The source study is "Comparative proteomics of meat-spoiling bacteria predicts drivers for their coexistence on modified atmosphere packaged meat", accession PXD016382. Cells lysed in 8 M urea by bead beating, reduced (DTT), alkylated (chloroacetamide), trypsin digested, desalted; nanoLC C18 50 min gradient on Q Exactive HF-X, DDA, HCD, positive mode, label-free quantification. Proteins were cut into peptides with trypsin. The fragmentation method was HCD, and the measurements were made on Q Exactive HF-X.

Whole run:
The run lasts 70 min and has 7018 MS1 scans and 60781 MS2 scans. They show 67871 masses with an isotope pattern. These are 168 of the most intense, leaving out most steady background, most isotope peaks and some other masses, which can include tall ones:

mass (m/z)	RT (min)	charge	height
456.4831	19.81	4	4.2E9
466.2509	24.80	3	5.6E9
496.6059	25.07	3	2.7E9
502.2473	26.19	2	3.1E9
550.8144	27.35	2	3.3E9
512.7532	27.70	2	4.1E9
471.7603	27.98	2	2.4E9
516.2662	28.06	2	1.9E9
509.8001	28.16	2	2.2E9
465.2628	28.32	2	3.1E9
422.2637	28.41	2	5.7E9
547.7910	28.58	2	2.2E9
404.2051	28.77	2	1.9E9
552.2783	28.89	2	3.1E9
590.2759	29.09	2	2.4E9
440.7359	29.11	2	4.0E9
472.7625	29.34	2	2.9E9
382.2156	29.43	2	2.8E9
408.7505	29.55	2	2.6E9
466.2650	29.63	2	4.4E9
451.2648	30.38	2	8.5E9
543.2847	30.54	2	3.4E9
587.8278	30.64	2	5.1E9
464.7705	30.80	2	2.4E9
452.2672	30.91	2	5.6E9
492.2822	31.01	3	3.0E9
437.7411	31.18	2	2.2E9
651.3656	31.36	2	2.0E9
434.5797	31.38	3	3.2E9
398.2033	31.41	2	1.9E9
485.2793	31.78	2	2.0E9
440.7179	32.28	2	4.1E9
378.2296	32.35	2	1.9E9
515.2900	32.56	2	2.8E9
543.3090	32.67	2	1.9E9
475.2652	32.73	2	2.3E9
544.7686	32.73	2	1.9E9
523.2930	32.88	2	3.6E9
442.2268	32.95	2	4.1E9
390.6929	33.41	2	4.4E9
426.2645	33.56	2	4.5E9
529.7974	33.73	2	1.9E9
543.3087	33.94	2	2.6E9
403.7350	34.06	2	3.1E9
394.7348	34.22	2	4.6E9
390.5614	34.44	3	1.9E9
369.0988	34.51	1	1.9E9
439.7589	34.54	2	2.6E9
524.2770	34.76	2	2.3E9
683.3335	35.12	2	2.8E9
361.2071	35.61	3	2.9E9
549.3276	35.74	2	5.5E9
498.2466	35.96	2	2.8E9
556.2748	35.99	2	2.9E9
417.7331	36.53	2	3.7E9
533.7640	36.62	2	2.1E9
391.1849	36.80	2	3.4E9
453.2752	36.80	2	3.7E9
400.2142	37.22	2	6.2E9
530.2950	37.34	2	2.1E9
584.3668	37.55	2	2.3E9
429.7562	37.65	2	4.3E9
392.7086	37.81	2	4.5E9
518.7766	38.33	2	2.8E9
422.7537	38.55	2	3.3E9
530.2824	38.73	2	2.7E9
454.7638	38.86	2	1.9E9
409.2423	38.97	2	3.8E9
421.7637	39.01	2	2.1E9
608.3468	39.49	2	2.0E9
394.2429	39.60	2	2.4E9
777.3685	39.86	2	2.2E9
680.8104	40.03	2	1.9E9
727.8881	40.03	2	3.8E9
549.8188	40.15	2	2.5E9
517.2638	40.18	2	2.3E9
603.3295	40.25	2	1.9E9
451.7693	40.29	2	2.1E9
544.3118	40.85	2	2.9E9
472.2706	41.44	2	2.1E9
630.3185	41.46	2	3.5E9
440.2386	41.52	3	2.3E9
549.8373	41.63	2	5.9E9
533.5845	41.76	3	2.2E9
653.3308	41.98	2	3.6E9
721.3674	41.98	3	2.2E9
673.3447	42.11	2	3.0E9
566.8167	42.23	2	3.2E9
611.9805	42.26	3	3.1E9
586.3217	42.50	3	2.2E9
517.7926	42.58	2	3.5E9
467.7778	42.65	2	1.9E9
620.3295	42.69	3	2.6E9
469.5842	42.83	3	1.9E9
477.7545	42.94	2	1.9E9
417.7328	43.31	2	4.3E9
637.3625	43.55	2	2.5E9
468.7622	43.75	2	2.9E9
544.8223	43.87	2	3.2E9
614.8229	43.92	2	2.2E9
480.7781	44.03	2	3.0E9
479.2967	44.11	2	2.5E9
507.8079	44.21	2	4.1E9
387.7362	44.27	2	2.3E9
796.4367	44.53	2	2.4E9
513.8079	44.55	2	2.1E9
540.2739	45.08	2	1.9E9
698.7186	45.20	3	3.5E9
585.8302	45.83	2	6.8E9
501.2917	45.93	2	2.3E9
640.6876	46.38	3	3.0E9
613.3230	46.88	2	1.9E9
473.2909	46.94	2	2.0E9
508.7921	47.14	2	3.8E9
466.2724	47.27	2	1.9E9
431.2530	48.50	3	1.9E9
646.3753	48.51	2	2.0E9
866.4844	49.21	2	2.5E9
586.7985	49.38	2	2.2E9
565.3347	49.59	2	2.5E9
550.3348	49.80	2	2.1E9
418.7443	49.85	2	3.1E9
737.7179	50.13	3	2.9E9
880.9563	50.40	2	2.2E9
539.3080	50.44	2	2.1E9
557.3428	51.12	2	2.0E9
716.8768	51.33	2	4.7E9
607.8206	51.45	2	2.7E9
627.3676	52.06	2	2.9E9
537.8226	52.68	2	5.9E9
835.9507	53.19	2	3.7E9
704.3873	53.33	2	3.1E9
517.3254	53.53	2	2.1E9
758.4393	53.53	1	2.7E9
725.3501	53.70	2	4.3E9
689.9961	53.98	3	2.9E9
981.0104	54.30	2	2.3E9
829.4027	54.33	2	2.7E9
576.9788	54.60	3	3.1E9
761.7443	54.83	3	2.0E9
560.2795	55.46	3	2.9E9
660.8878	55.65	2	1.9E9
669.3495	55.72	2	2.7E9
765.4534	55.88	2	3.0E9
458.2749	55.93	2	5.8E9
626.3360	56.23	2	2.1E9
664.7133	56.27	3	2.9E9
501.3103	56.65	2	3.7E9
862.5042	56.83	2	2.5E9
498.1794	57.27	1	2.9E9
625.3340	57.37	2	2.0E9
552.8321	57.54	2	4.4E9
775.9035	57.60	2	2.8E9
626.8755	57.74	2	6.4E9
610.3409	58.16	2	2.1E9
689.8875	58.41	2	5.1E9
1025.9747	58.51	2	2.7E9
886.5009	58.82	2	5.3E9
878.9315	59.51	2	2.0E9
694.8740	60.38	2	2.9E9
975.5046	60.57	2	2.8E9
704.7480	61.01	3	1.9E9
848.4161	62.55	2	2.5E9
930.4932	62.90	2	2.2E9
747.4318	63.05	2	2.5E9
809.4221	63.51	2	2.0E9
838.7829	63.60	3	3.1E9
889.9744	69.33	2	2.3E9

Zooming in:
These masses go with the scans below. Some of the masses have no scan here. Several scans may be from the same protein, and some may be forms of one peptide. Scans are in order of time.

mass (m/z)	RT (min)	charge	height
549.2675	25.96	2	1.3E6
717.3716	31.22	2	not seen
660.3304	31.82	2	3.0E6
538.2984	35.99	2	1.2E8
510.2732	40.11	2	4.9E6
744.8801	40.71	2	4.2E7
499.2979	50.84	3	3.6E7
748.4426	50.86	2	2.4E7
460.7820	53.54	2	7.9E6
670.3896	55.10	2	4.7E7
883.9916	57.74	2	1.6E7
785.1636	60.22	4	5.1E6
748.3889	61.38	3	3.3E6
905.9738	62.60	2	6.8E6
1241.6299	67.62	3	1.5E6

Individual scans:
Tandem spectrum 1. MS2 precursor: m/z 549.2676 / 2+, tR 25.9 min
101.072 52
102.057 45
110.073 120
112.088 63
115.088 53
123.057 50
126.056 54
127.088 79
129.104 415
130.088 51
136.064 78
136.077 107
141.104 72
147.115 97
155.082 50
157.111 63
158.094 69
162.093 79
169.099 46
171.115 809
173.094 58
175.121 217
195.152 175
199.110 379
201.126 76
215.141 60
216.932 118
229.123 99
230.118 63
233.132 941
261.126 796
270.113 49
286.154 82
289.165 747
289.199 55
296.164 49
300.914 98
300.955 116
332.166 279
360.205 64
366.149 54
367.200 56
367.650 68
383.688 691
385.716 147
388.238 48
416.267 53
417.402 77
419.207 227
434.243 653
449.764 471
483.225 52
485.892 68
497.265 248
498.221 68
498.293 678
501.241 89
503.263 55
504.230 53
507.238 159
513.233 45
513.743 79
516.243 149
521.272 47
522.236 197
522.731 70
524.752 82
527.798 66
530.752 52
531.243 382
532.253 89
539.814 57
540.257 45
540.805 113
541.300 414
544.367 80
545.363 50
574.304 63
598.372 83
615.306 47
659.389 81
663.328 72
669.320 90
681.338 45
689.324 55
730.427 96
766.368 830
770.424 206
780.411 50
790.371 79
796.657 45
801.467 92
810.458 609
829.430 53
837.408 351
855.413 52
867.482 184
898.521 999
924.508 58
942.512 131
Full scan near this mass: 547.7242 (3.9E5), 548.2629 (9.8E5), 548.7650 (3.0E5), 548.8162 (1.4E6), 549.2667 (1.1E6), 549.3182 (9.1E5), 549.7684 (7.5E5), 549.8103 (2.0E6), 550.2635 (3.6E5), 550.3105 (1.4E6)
Possible sequences: unidentified

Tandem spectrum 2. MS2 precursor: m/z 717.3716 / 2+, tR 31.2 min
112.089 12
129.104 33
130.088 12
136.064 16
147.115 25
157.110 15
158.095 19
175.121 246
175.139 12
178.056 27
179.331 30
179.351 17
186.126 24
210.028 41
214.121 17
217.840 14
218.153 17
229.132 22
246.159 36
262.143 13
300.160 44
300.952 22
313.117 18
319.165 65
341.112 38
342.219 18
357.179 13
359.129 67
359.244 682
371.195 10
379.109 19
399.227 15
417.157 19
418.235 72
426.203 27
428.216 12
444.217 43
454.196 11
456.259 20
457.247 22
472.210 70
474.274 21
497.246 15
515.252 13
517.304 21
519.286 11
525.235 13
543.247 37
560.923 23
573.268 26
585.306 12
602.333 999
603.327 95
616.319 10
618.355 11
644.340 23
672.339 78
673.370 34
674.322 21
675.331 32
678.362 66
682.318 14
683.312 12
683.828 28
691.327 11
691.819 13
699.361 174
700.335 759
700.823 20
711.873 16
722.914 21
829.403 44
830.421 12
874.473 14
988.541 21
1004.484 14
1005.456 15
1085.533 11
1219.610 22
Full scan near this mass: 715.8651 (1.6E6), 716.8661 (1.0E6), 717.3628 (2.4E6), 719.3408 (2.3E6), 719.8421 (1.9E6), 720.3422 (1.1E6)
Possible sequences: not identified

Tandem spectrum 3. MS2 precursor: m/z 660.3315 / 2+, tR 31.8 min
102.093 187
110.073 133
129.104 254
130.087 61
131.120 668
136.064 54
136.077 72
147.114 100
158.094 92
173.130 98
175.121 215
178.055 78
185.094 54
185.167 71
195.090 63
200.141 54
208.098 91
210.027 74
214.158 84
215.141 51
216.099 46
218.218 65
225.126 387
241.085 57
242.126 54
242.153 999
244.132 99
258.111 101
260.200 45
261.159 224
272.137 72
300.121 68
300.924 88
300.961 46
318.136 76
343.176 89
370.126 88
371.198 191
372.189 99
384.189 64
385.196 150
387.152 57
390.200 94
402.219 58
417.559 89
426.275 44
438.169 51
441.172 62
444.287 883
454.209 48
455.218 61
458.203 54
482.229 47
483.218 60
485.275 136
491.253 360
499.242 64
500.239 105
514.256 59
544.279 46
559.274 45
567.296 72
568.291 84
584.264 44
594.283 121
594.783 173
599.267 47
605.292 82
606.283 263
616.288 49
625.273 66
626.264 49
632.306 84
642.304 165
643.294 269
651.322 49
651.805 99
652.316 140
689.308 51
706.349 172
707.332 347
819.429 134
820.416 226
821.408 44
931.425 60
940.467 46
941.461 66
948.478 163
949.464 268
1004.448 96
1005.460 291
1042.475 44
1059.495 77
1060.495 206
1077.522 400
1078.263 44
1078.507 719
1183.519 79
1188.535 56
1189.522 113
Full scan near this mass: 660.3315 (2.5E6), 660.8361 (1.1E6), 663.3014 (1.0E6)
Possible sequences:
* LQEELTN[Deamidated]TENK - almost certain
Protein: LemA family protein (KII88_04470, A0AB35FZH8)
Peaks accounted for:
129.104,y1-18
130.087,y1-17
147.114,y1
214.158,a2
215.141,int(LT)
225.126,b2-17
242.153,b2
244.132,y2-17
258.111,int(QE)
261.159,y2
300.121,int(TN[Deamidated]T-18)
318.136,int(TN[Deamidated]T)
371.198,b3
372.189,y3-18
390.200,y3
482.229,b4-18
483.218,b4-17
491.253,y4
500.239,b4
594.783,y10-18(2+)
606.283,y5
651.322,p-18(2+)
651.805,p-17(2+)
689.308,y6-18
707.332,y6
820.416,y7
949.464,y8
1042.475,b9-17
1059.495,b9
1060.495,y9-18
1078.507,y9
1188.535,y10-18
1189.522,y10-17

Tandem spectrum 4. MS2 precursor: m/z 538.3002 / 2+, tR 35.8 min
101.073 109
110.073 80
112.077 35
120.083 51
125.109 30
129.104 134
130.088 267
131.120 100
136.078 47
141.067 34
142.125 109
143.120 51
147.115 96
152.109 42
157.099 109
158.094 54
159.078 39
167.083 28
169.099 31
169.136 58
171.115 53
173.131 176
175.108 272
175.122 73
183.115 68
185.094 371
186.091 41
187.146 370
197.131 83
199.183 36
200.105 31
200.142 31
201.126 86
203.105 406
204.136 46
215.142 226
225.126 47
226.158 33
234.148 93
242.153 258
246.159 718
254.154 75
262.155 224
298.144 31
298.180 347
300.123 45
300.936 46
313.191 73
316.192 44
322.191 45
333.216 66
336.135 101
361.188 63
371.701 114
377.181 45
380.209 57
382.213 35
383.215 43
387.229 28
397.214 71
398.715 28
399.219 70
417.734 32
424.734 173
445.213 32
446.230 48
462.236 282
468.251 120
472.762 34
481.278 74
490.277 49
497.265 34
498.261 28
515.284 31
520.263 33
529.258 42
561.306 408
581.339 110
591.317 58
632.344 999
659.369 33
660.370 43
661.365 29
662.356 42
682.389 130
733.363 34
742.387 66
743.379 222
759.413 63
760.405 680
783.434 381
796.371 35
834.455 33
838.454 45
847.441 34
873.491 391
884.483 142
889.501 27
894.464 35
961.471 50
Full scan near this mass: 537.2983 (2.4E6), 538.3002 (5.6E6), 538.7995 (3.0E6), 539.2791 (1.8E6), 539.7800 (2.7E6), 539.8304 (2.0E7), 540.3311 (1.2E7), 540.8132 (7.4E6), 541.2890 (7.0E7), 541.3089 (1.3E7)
Possible sequences:
* TTLQAVTDAR - almost certain
Protein: LemA family protein (KII88_04470, A0AB35FZH8)
Peaks accounted for:
101.073,Imm-Q
143.120,int(AV-28)
158.094,y1-17
171.115,int(AV)
173.131,int(VT-28)
175.108,a2
175.122,y1
183.115,int(VT-18)
185.094,b2-18
187.146,int(TL-28)
197.131,int(TL-18)
200.105,int(QA)
201.126,int(VT)
203.105,b2
215.142,int(TL)
242.153,int(LQ)
246.159,y2
298.180,b3-18
313.191,int(LQA)
316.192,b3
361.188,y3
371.701,y7-18(2+)
445.213,y4-17
462.236,y4
498.261,b5-17
515.284,b5
561.306,y5
632.344,y6
742.387,y7-18
743.379,y7-17
760.405,y7
873.491,y8

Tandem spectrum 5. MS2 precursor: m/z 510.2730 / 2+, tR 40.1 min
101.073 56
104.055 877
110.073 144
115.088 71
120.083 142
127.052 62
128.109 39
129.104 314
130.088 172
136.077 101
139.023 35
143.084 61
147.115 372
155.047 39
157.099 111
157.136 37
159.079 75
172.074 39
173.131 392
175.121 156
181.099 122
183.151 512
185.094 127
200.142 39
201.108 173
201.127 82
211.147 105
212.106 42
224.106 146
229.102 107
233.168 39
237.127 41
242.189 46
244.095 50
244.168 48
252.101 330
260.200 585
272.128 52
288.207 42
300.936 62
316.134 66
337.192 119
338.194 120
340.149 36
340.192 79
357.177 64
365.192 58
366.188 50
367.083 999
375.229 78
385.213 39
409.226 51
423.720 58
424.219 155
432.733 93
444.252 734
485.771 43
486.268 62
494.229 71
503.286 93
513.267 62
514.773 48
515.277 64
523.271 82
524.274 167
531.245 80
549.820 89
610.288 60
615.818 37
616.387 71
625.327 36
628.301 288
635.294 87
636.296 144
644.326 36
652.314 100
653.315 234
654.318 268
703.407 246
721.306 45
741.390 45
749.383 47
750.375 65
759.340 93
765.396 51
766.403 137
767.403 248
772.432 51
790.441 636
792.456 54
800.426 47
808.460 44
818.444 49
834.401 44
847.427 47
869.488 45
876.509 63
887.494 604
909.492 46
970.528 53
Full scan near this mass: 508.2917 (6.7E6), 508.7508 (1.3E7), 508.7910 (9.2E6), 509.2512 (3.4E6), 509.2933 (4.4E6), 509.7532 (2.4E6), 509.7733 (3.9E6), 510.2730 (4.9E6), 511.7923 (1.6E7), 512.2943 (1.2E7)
Possible sequences:
* MPSSLQDIK as its M+1 isotope - almost certain
Protein: Veg family protein (KII88_09510, A0AB35G1I4)
Peaks accounted for:
101.073,Imm-Q
104.055,Imm-M
129.104,y1-18
130.088,y1-17
147.115,y1
201.108,a2
229.102,b2
242.189,y2-18
260.200,y2
272.128,int(PSS)
316.134,b3
375.229,y3
385.213,int(PSSL)
444.252,y8(2+)
486.268,y4-17
503.286,y4
628.301,int(PSSLQD)
644.326,b6
703.407,y6
759.340,b7
772.432,y7-18
790.441,y7
869.488,y8-18
887.494,y8

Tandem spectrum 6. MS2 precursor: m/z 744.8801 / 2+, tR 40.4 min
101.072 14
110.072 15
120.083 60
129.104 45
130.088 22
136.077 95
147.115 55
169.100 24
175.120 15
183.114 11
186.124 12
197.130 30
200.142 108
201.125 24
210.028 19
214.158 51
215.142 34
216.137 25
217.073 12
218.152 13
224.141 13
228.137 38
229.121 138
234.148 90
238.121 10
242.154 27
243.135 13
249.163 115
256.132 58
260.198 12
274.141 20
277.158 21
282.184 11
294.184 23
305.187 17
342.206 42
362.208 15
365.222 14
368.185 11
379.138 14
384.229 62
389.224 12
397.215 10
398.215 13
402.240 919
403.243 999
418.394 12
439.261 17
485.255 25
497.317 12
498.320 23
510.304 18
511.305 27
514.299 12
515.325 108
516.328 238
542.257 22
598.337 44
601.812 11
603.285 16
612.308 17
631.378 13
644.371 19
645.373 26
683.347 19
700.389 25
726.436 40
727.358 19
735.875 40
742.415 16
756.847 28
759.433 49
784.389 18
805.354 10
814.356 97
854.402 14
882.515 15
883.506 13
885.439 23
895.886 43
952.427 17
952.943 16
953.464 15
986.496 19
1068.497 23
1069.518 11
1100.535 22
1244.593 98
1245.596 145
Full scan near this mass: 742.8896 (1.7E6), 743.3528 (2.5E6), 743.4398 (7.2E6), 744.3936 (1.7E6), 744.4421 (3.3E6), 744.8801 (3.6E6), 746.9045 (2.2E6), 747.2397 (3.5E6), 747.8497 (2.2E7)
Possible sequences:
* QLFNTTTASYNTK - highly likely
Protein: LemA family protein (KII88_04470, A0AB35FZH8)
Peaks accounted for:
101.072,a1
120.083,Imm-F
129.104,y1-18
130.088,y1-17
136.077,Imm-Y
147.115,y1
214.158,a2
224.141,b2-18
242.154,b2
362.208,y3
389.224,b3
485.255,b4-18
542.257,y10-17(2+)
612.308,y5
683.347,y6
735.875,p-18(2+)
784.389,y7
885.439,y8
986.496,y9
1100.535,y10

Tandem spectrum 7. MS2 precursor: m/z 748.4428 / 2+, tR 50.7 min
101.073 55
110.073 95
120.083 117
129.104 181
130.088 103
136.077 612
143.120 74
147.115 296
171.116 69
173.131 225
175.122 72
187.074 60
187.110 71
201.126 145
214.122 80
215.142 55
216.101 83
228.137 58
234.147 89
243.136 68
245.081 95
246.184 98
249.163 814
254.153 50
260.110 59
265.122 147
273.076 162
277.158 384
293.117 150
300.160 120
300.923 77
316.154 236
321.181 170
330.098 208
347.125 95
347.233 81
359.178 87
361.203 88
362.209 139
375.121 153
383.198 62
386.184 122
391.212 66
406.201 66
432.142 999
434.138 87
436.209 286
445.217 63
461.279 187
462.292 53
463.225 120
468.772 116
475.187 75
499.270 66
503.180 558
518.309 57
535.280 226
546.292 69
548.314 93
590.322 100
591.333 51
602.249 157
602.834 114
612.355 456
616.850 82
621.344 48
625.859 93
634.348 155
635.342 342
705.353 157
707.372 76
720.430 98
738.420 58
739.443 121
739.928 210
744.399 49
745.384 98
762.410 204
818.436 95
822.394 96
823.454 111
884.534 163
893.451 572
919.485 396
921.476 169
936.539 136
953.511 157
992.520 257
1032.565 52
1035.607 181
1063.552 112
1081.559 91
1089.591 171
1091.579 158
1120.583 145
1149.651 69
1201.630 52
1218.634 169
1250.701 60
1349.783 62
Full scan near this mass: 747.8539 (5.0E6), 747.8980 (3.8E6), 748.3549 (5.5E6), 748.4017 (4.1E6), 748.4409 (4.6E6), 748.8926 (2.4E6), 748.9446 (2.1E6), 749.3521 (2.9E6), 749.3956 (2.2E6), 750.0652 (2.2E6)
Possible sequences:
* RNDLIPNLVNTVK - almost certain
Protein: LemA family protein (KII88_04470, A0AB35FZH8)
Peaks accounted for:
129.104,y1-18
130.088,y1-17
147.115,y1
246.184,y2
347.233,y3
386.184,b3
461.279,y4
468.772,b8(2+)
499.270,b4
518.309,b9(2+)
612.355,b5
616.850,b11-18(2+)
625.859,b11(2+)
739.443,p-18(2+)
739.928,p-17(2+)
823.454,b7
884.534,y8
936.539,b8
1035.607,b9
1149.651,b10
1250.701,b11
1349.783,b12

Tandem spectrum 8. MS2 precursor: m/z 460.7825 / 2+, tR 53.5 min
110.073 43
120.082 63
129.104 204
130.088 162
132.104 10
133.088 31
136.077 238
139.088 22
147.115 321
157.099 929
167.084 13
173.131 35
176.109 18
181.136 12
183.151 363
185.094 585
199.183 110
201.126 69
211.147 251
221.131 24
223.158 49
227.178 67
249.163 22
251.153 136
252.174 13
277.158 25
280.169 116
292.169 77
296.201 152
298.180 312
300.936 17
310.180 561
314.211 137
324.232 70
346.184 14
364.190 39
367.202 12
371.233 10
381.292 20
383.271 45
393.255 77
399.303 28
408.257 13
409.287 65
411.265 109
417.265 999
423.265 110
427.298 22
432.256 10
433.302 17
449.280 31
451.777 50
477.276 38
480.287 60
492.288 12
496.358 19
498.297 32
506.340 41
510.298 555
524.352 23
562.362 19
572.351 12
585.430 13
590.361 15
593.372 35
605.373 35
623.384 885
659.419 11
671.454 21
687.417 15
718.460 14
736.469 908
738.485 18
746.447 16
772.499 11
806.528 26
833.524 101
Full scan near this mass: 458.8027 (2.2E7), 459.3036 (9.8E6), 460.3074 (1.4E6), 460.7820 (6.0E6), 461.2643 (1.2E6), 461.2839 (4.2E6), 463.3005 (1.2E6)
Possible sequences: unknown

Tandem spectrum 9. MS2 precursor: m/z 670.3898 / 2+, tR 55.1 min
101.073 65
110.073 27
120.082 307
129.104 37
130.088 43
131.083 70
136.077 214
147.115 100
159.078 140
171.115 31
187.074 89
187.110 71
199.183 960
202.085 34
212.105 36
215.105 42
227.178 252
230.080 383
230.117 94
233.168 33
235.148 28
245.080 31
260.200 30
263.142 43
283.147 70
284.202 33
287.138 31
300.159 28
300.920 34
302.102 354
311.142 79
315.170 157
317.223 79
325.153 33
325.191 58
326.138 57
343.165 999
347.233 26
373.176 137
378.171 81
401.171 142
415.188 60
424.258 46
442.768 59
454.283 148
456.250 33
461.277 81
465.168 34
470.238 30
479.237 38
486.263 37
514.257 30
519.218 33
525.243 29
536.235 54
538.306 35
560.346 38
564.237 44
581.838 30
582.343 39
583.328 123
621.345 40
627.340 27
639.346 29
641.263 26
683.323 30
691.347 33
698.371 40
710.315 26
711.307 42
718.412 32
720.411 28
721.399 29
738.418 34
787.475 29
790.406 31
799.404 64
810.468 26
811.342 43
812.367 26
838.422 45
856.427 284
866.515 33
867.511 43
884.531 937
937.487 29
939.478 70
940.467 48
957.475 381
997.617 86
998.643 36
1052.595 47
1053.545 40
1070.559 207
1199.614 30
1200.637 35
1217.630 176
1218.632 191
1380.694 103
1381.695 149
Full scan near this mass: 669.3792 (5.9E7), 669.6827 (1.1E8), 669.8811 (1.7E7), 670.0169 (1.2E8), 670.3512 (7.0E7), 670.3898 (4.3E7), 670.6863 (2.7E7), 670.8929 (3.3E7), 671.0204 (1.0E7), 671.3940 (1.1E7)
Compared with scan 7, the neutral mass is about 156.11 Da lighter. Shared peaks include that scan's y1, y3, y4 and y8. Shifted by that mass: scan 7's b3 to 230.080 (b2 here), b4 to 343.165 (b3 here), b5 to 456.250 (b4 here).
Possible sequences:
* NDLIPNLVNTVK - almost certain
Protein: LemA family protein (KII88_04470, A0AB35FZH8)
Peaks accounted for:
129.104,y1-18
130.088,y1-17
147.115,y1
202.085,a2
230.080,b2
315.170,a3
325.153,b3-18
325.191,int(IPN)
326.138,b3-17
343.165,b3
347.233,y3
424.258,int(PNLV)
442.768,y8(2+)
456.250,b4
461.277,y4
538.306,int(PNLVN)
560.346,y5
787.475,y7
866.515,y8-18
867.511,y8-17
884.531,y8
997.617,y9

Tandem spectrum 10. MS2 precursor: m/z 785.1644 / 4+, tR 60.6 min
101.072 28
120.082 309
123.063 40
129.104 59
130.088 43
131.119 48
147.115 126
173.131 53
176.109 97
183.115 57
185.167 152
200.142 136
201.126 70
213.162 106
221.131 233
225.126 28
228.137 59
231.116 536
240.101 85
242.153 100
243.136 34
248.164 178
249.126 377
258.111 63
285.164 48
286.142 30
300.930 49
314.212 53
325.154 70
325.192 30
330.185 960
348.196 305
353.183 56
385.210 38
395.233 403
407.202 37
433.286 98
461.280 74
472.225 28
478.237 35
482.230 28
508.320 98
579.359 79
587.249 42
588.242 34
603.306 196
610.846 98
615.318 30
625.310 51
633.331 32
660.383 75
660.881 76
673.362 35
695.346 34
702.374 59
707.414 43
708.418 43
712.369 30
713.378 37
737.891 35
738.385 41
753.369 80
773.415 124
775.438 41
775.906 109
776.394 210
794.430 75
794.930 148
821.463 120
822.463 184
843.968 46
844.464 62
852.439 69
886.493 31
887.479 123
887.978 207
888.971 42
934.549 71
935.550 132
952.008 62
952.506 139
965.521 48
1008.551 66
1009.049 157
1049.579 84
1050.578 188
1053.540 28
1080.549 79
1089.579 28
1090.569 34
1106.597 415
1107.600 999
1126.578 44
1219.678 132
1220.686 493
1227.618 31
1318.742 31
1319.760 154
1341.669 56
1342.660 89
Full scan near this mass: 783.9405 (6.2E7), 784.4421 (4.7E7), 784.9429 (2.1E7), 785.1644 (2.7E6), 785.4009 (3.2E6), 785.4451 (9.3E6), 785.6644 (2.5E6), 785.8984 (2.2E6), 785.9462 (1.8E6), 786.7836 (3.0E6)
Possible sequences:
* LQSFPSNIIAGIHHFEPSEFIAVPETEK - highly likely
Protein: LemA family protein (KII88_04470, A0AB35FZH8)
Peaks accounted for:
101.072,Imm-Q
120.082,Imm-F
129.104,y1-18
130.088,y1-17
147.115,y1
225.126,b2-17
242.153,b2
603.306,y5
702.374,y6
738.385,y13(2+)
773.415,y7
886.493,y8
887.479,b8
1126.578,b20(2+)
Another precursor seems to contribute: FTVLGDLNQAIFTK/2 at m/z 783.94, with y2 248.164, b2 249.126, b3 348.196, y3 395.233, b4 461.280, y4 508.320, y5 579.359, b6 633.331, y6 707.414, y7 821.463, y8 934.549, y9 1049.579, y10 1106.597, y11 1219.678

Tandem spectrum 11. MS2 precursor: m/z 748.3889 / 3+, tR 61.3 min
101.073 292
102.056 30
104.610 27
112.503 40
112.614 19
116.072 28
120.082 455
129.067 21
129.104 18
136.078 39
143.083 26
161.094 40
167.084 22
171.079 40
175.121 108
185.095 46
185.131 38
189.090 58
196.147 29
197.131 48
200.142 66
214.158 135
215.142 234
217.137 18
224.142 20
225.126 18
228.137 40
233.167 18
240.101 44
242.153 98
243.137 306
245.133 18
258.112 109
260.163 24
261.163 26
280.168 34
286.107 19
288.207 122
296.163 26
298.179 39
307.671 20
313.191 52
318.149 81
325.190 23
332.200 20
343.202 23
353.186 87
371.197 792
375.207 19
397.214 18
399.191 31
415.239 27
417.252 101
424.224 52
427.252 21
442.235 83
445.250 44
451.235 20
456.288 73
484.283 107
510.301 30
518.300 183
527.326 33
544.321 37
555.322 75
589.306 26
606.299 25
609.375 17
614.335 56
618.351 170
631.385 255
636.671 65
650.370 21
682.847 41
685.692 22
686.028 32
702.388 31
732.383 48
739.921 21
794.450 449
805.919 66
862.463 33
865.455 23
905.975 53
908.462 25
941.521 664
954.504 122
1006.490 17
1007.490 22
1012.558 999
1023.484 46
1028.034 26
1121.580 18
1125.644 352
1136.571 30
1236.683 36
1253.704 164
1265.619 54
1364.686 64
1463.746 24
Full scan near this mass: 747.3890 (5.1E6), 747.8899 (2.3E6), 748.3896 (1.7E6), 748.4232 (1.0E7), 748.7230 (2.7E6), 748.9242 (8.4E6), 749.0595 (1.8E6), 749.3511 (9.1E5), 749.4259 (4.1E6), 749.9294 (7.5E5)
Possible sequences:
* STFPSLFVVELDEEAKFER - almost certain
Protein: Veg family protein (KII88_09510, A0AB35G1I4)
Peaks accounted for:
102.056,Imm-E
120.082,Imm-F
161.094,a2
171.079,b2-18
175.121,y1
189.090,b2
318.149,b3-18
451.235,y3
636.671,y16(3+)
650.370,y5
682.847,y11(2+)
685.692,y17(3+)
686.028,y17(3+) M+1
732.383,y12(2+)
805.919,y13(2+)
862.463,y14(2+)
905.975,y15(2+)
908.462,y7
954.504,y16(2+)
1023.484,y8
1028.034,y17(2+)
1136.571,y9
1265.619,y10
1364.686,y11
1463.746,y12

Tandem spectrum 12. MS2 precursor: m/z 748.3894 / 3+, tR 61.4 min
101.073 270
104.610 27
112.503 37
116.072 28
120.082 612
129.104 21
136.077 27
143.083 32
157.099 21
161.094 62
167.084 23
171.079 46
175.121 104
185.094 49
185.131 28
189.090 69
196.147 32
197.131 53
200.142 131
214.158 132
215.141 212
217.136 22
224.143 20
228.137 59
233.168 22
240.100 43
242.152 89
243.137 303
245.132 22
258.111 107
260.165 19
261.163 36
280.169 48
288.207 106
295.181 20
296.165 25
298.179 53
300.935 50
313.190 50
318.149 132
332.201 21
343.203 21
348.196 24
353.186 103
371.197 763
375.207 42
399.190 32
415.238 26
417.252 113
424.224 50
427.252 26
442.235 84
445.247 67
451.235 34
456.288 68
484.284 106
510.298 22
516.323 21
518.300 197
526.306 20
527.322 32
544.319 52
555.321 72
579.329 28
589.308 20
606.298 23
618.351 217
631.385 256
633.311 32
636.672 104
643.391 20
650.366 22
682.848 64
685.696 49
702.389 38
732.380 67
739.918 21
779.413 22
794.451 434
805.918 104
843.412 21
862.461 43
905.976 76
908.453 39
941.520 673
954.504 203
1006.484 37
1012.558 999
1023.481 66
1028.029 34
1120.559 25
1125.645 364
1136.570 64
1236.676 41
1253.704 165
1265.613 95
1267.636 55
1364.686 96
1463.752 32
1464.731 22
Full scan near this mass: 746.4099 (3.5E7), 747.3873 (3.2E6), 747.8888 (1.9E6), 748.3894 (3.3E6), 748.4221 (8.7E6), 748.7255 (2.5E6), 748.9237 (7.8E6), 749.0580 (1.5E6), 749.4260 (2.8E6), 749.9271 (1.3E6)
The same precursor as scan 11 and at about the same time. Recurring here: scan 11's y12(2+), y13(2+), y14(2+), y15(2+), y16(2+), y16(3+), y17(2+) and y17(3+).
Possible sequences:
* STFPSLFVVELDEEAKFER - almost certain
Protein: Veg family protein (KII88_09510, A0AB35G1I4)
Peaks accounted for:
120.082,Imm-F
161.094,a2
171.079,b2-18
175.121,y1
189.090,b2
280.169,int(PSL-18)
298.179,int(PSL)
318.149,b3-18
348.196,int(SLF)
445.247,int(FPSL)
451.235,y3
544.319,int(PSLFV)
579.329,y4
633.311,y10(2+)
636.672,y16(3+)
643.391,int(PSLFVV)
650.366,y5
682.848,y11(2+)
685.696,y17(3+)
732.380,y12(2+)
779.413,y6
805.918,y13(2+)
862.461,y14(2+)
905.976,y15(2+)
908.453,y7
954.504,y16(2+)
1023.481,y8
1028.029,y17(2+)
1136.570,y9
1265.613,y10
1364.686,y11
1463.752,y12
1464.731,b13

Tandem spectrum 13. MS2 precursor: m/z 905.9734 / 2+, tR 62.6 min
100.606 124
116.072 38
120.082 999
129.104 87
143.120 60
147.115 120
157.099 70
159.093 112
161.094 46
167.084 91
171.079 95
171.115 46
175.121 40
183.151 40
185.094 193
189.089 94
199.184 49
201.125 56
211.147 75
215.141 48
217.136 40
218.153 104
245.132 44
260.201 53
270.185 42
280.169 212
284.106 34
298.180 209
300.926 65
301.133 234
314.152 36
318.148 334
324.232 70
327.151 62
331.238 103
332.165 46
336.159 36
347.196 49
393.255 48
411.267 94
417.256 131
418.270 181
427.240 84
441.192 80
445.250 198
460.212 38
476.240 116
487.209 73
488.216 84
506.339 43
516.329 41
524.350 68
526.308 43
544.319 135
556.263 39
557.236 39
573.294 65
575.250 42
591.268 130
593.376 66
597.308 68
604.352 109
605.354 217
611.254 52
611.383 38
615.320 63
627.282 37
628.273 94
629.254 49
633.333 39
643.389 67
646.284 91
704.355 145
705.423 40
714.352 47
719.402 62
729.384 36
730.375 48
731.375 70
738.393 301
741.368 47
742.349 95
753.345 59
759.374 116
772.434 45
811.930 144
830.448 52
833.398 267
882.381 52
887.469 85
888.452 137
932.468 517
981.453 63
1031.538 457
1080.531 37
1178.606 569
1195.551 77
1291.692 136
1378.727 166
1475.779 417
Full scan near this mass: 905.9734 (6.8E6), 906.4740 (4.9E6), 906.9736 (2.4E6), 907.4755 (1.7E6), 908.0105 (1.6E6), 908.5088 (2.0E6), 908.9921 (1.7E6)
Compared with scan 11, this peptide measures about 432.21 Da lighter. The peaks in common include that scan's b2. Shifted by that mass: scan 11's y5 to 218.153 (y2 here), y7 to 476.240 (y4 here), y8 to 591.268 (y5 here), y9 to 704.355 (y6 here), y10 to 833.398 (y7 here).
Possible sequences:
* STFPSLFVVELDEEAK - almost certain
Protein: Veg family protein (KII88_09510, A0AB35G1I4)
Peaks accounted for:
120.082,Imm-F
129.104,y1-18
147.115,y1
157.099,int(PS-28)
161.094,a2
167.084,int(PS-18)
171.079,b2-18
185.094,int(PS)
189.089,b2
201.125,y2-17
217.136,int(FP-28)
218.153,y2
245.132,int(FP)
280.169,int(PSL-18)
298.180,int(PSL)
314.152,int(FPS-18)
318.148,b3-18
332.165,int(FPS)
336.159,b3
347.196,y3
445.250,int(FPSL)
476.240,y4
487.209,int(ELDE)
544.319,int(PSLFV)
591.268,y5
615.320,b6-18
633.333,b6
643.389,int(PSLFVV)
704.355,y6
729.384,y13-18(2+)
738.393,y13(2+)
811.930,y14(2+)
833.398,y7
932.468,y8
1031.538,y9
1178.606,y10
1291.692,y11
1378.727,y12
1475.779,y13
Another precursor seems to contribute: GIETTLDVVEGMQFDR/2 at m/z 905.45, with b2 171.115, y1 175.121, b7 730.375, y6 753.345, y8 981.453, y9 1080.531, y10 1195.551

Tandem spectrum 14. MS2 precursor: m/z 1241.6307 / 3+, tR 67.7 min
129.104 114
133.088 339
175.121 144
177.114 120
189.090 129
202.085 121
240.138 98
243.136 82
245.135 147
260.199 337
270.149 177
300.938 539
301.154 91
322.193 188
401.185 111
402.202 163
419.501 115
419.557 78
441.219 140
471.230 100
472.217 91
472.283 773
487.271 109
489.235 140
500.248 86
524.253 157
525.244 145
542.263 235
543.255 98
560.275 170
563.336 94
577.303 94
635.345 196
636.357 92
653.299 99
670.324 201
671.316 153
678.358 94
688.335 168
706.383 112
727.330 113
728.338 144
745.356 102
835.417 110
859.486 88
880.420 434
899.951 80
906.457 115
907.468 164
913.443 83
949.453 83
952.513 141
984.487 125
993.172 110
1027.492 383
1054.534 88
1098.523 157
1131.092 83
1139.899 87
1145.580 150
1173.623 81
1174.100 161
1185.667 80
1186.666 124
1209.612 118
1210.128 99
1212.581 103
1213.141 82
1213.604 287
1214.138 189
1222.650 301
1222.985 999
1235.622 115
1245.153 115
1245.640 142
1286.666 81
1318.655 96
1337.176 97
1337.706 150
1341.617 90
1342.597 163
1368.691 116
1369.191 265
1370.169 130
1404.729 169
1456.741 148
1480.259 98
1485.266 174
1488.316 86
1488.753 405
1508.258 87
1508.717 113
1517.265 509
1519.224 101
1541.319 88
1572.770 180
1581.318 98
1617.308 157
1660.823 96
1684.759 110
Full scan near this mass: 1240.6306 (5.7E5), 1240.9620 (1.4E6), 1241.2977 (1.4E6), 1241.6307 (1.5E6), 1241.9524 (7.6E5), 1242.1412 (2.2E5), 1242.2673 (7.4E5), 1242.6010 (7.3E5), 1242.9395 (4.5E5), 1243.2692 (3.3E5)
Possible sequences:
* TSVNSAQGPAATM[Oxidation]AASDQ[Deamidated]LSGALTHLFAVAEAYPDLK as its M+2 isotope - highly likely
Protein: LemA family protein (KII88_04470, A0AB35FZH8)
Peaks accounted for:
129.104,y1-18
189.090,b2
240.138,int(PAA)
260.199,y2
270.149,b3-18
301.154,int(SVN)
401.185,int(NSAQ)
402.202,b4
471.230,b5-18
472.217,b5-17
472.283,y4
489.235,b5
542.263,b6-18
543.255,b6-17
560.275,b6
635.345,y5
670.324,b7-18
671.316,b7-17
688.335,b7
706.383,y6
727.330,b8-18
728.338,b8-17
745.356,b8
835.417,y7
906.457,y8
907.468,y8 M+1
913.443,b10
984.487,b11
1174.100,y22(2+)
1209.612,y23(2+)
1245.153,y24(2+)
1286.666,y25-64(2+)
1318.655,y25(2+)
1369.191,y26(2+)
1404.729,y27(2+)
1456.741,y13-17
1480.259,y29-17(2+)
1485.266,y30-64(2+)
1488.753,y29(2+)
1508.258,y30-18(2+)
1517.265,y30(2+)
1572.770,y31-17(2+)
1581.318,y31(2+)

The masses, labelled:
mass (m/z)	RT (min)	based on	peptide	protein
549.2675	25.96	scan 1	unknown	-
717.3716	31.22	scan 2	unknown	-
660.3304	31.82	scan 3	LQEELTN[Deamidated]TENK	LemA family protein (A0AB35FZH8)
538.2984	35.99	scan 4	TTLQAVTDAR	LemA family protein (A0AB35FZH8)
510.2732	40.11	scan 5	MPSSLQDIK as its M+1 isotope	Veg family protein (A0AB35G1I4)
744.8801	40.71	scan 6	QLFNTTTASYNTK	LemA family protein (A0AB35FZH8)
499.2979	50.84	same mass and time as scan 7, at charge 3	RNDLIPNLVNTVK	LemA family protein (A0AB35FZH8)
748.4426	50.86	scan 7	RNDLIPNLVNTVK	LemA family protein (A0AB35FZH8)
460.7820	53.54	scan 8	unknown	-
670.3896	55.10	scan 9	NDLIPNLVNTVK	LemA family protein (A0AB35FZH8)
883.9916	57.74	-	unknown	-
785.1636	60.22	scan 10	LQSFPSNIIAGIHHFEPSEFIAVPETEK	LemA family protein (A0AB35FZH8)
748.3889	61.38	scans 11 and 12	STFPSLFVVELDEEAKFER	Veg family protein (A0AB35G1I4)
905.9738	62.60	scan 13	STFPSLFVVELDEEAK	Veg family protein (A0AB35G1I4)
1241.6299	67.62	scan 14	TSVNSAQGPAATM[Oxidation]AASDQ[Deamidated]LSGALTHLFAVAEAYPDLK as its M+2 isotope	LemA family protein (A0AB35FZH8)

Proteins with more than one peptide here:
- Scans 3, 4, 6, 7, 9, 10 and 14: 7 peptides of LemA family protein (KII88_04470, A0AB35FZH8). These scans cover residues 45-57, 65-111, 119-129 and 135-175 of its 182 residues.
- Scans 5, 11, 12 and 13: 3 peptides of Veg family protein (KII88_09510, A0AB35G1I4). These scans cover residues 1-9 and 40-58 of its 77 residues.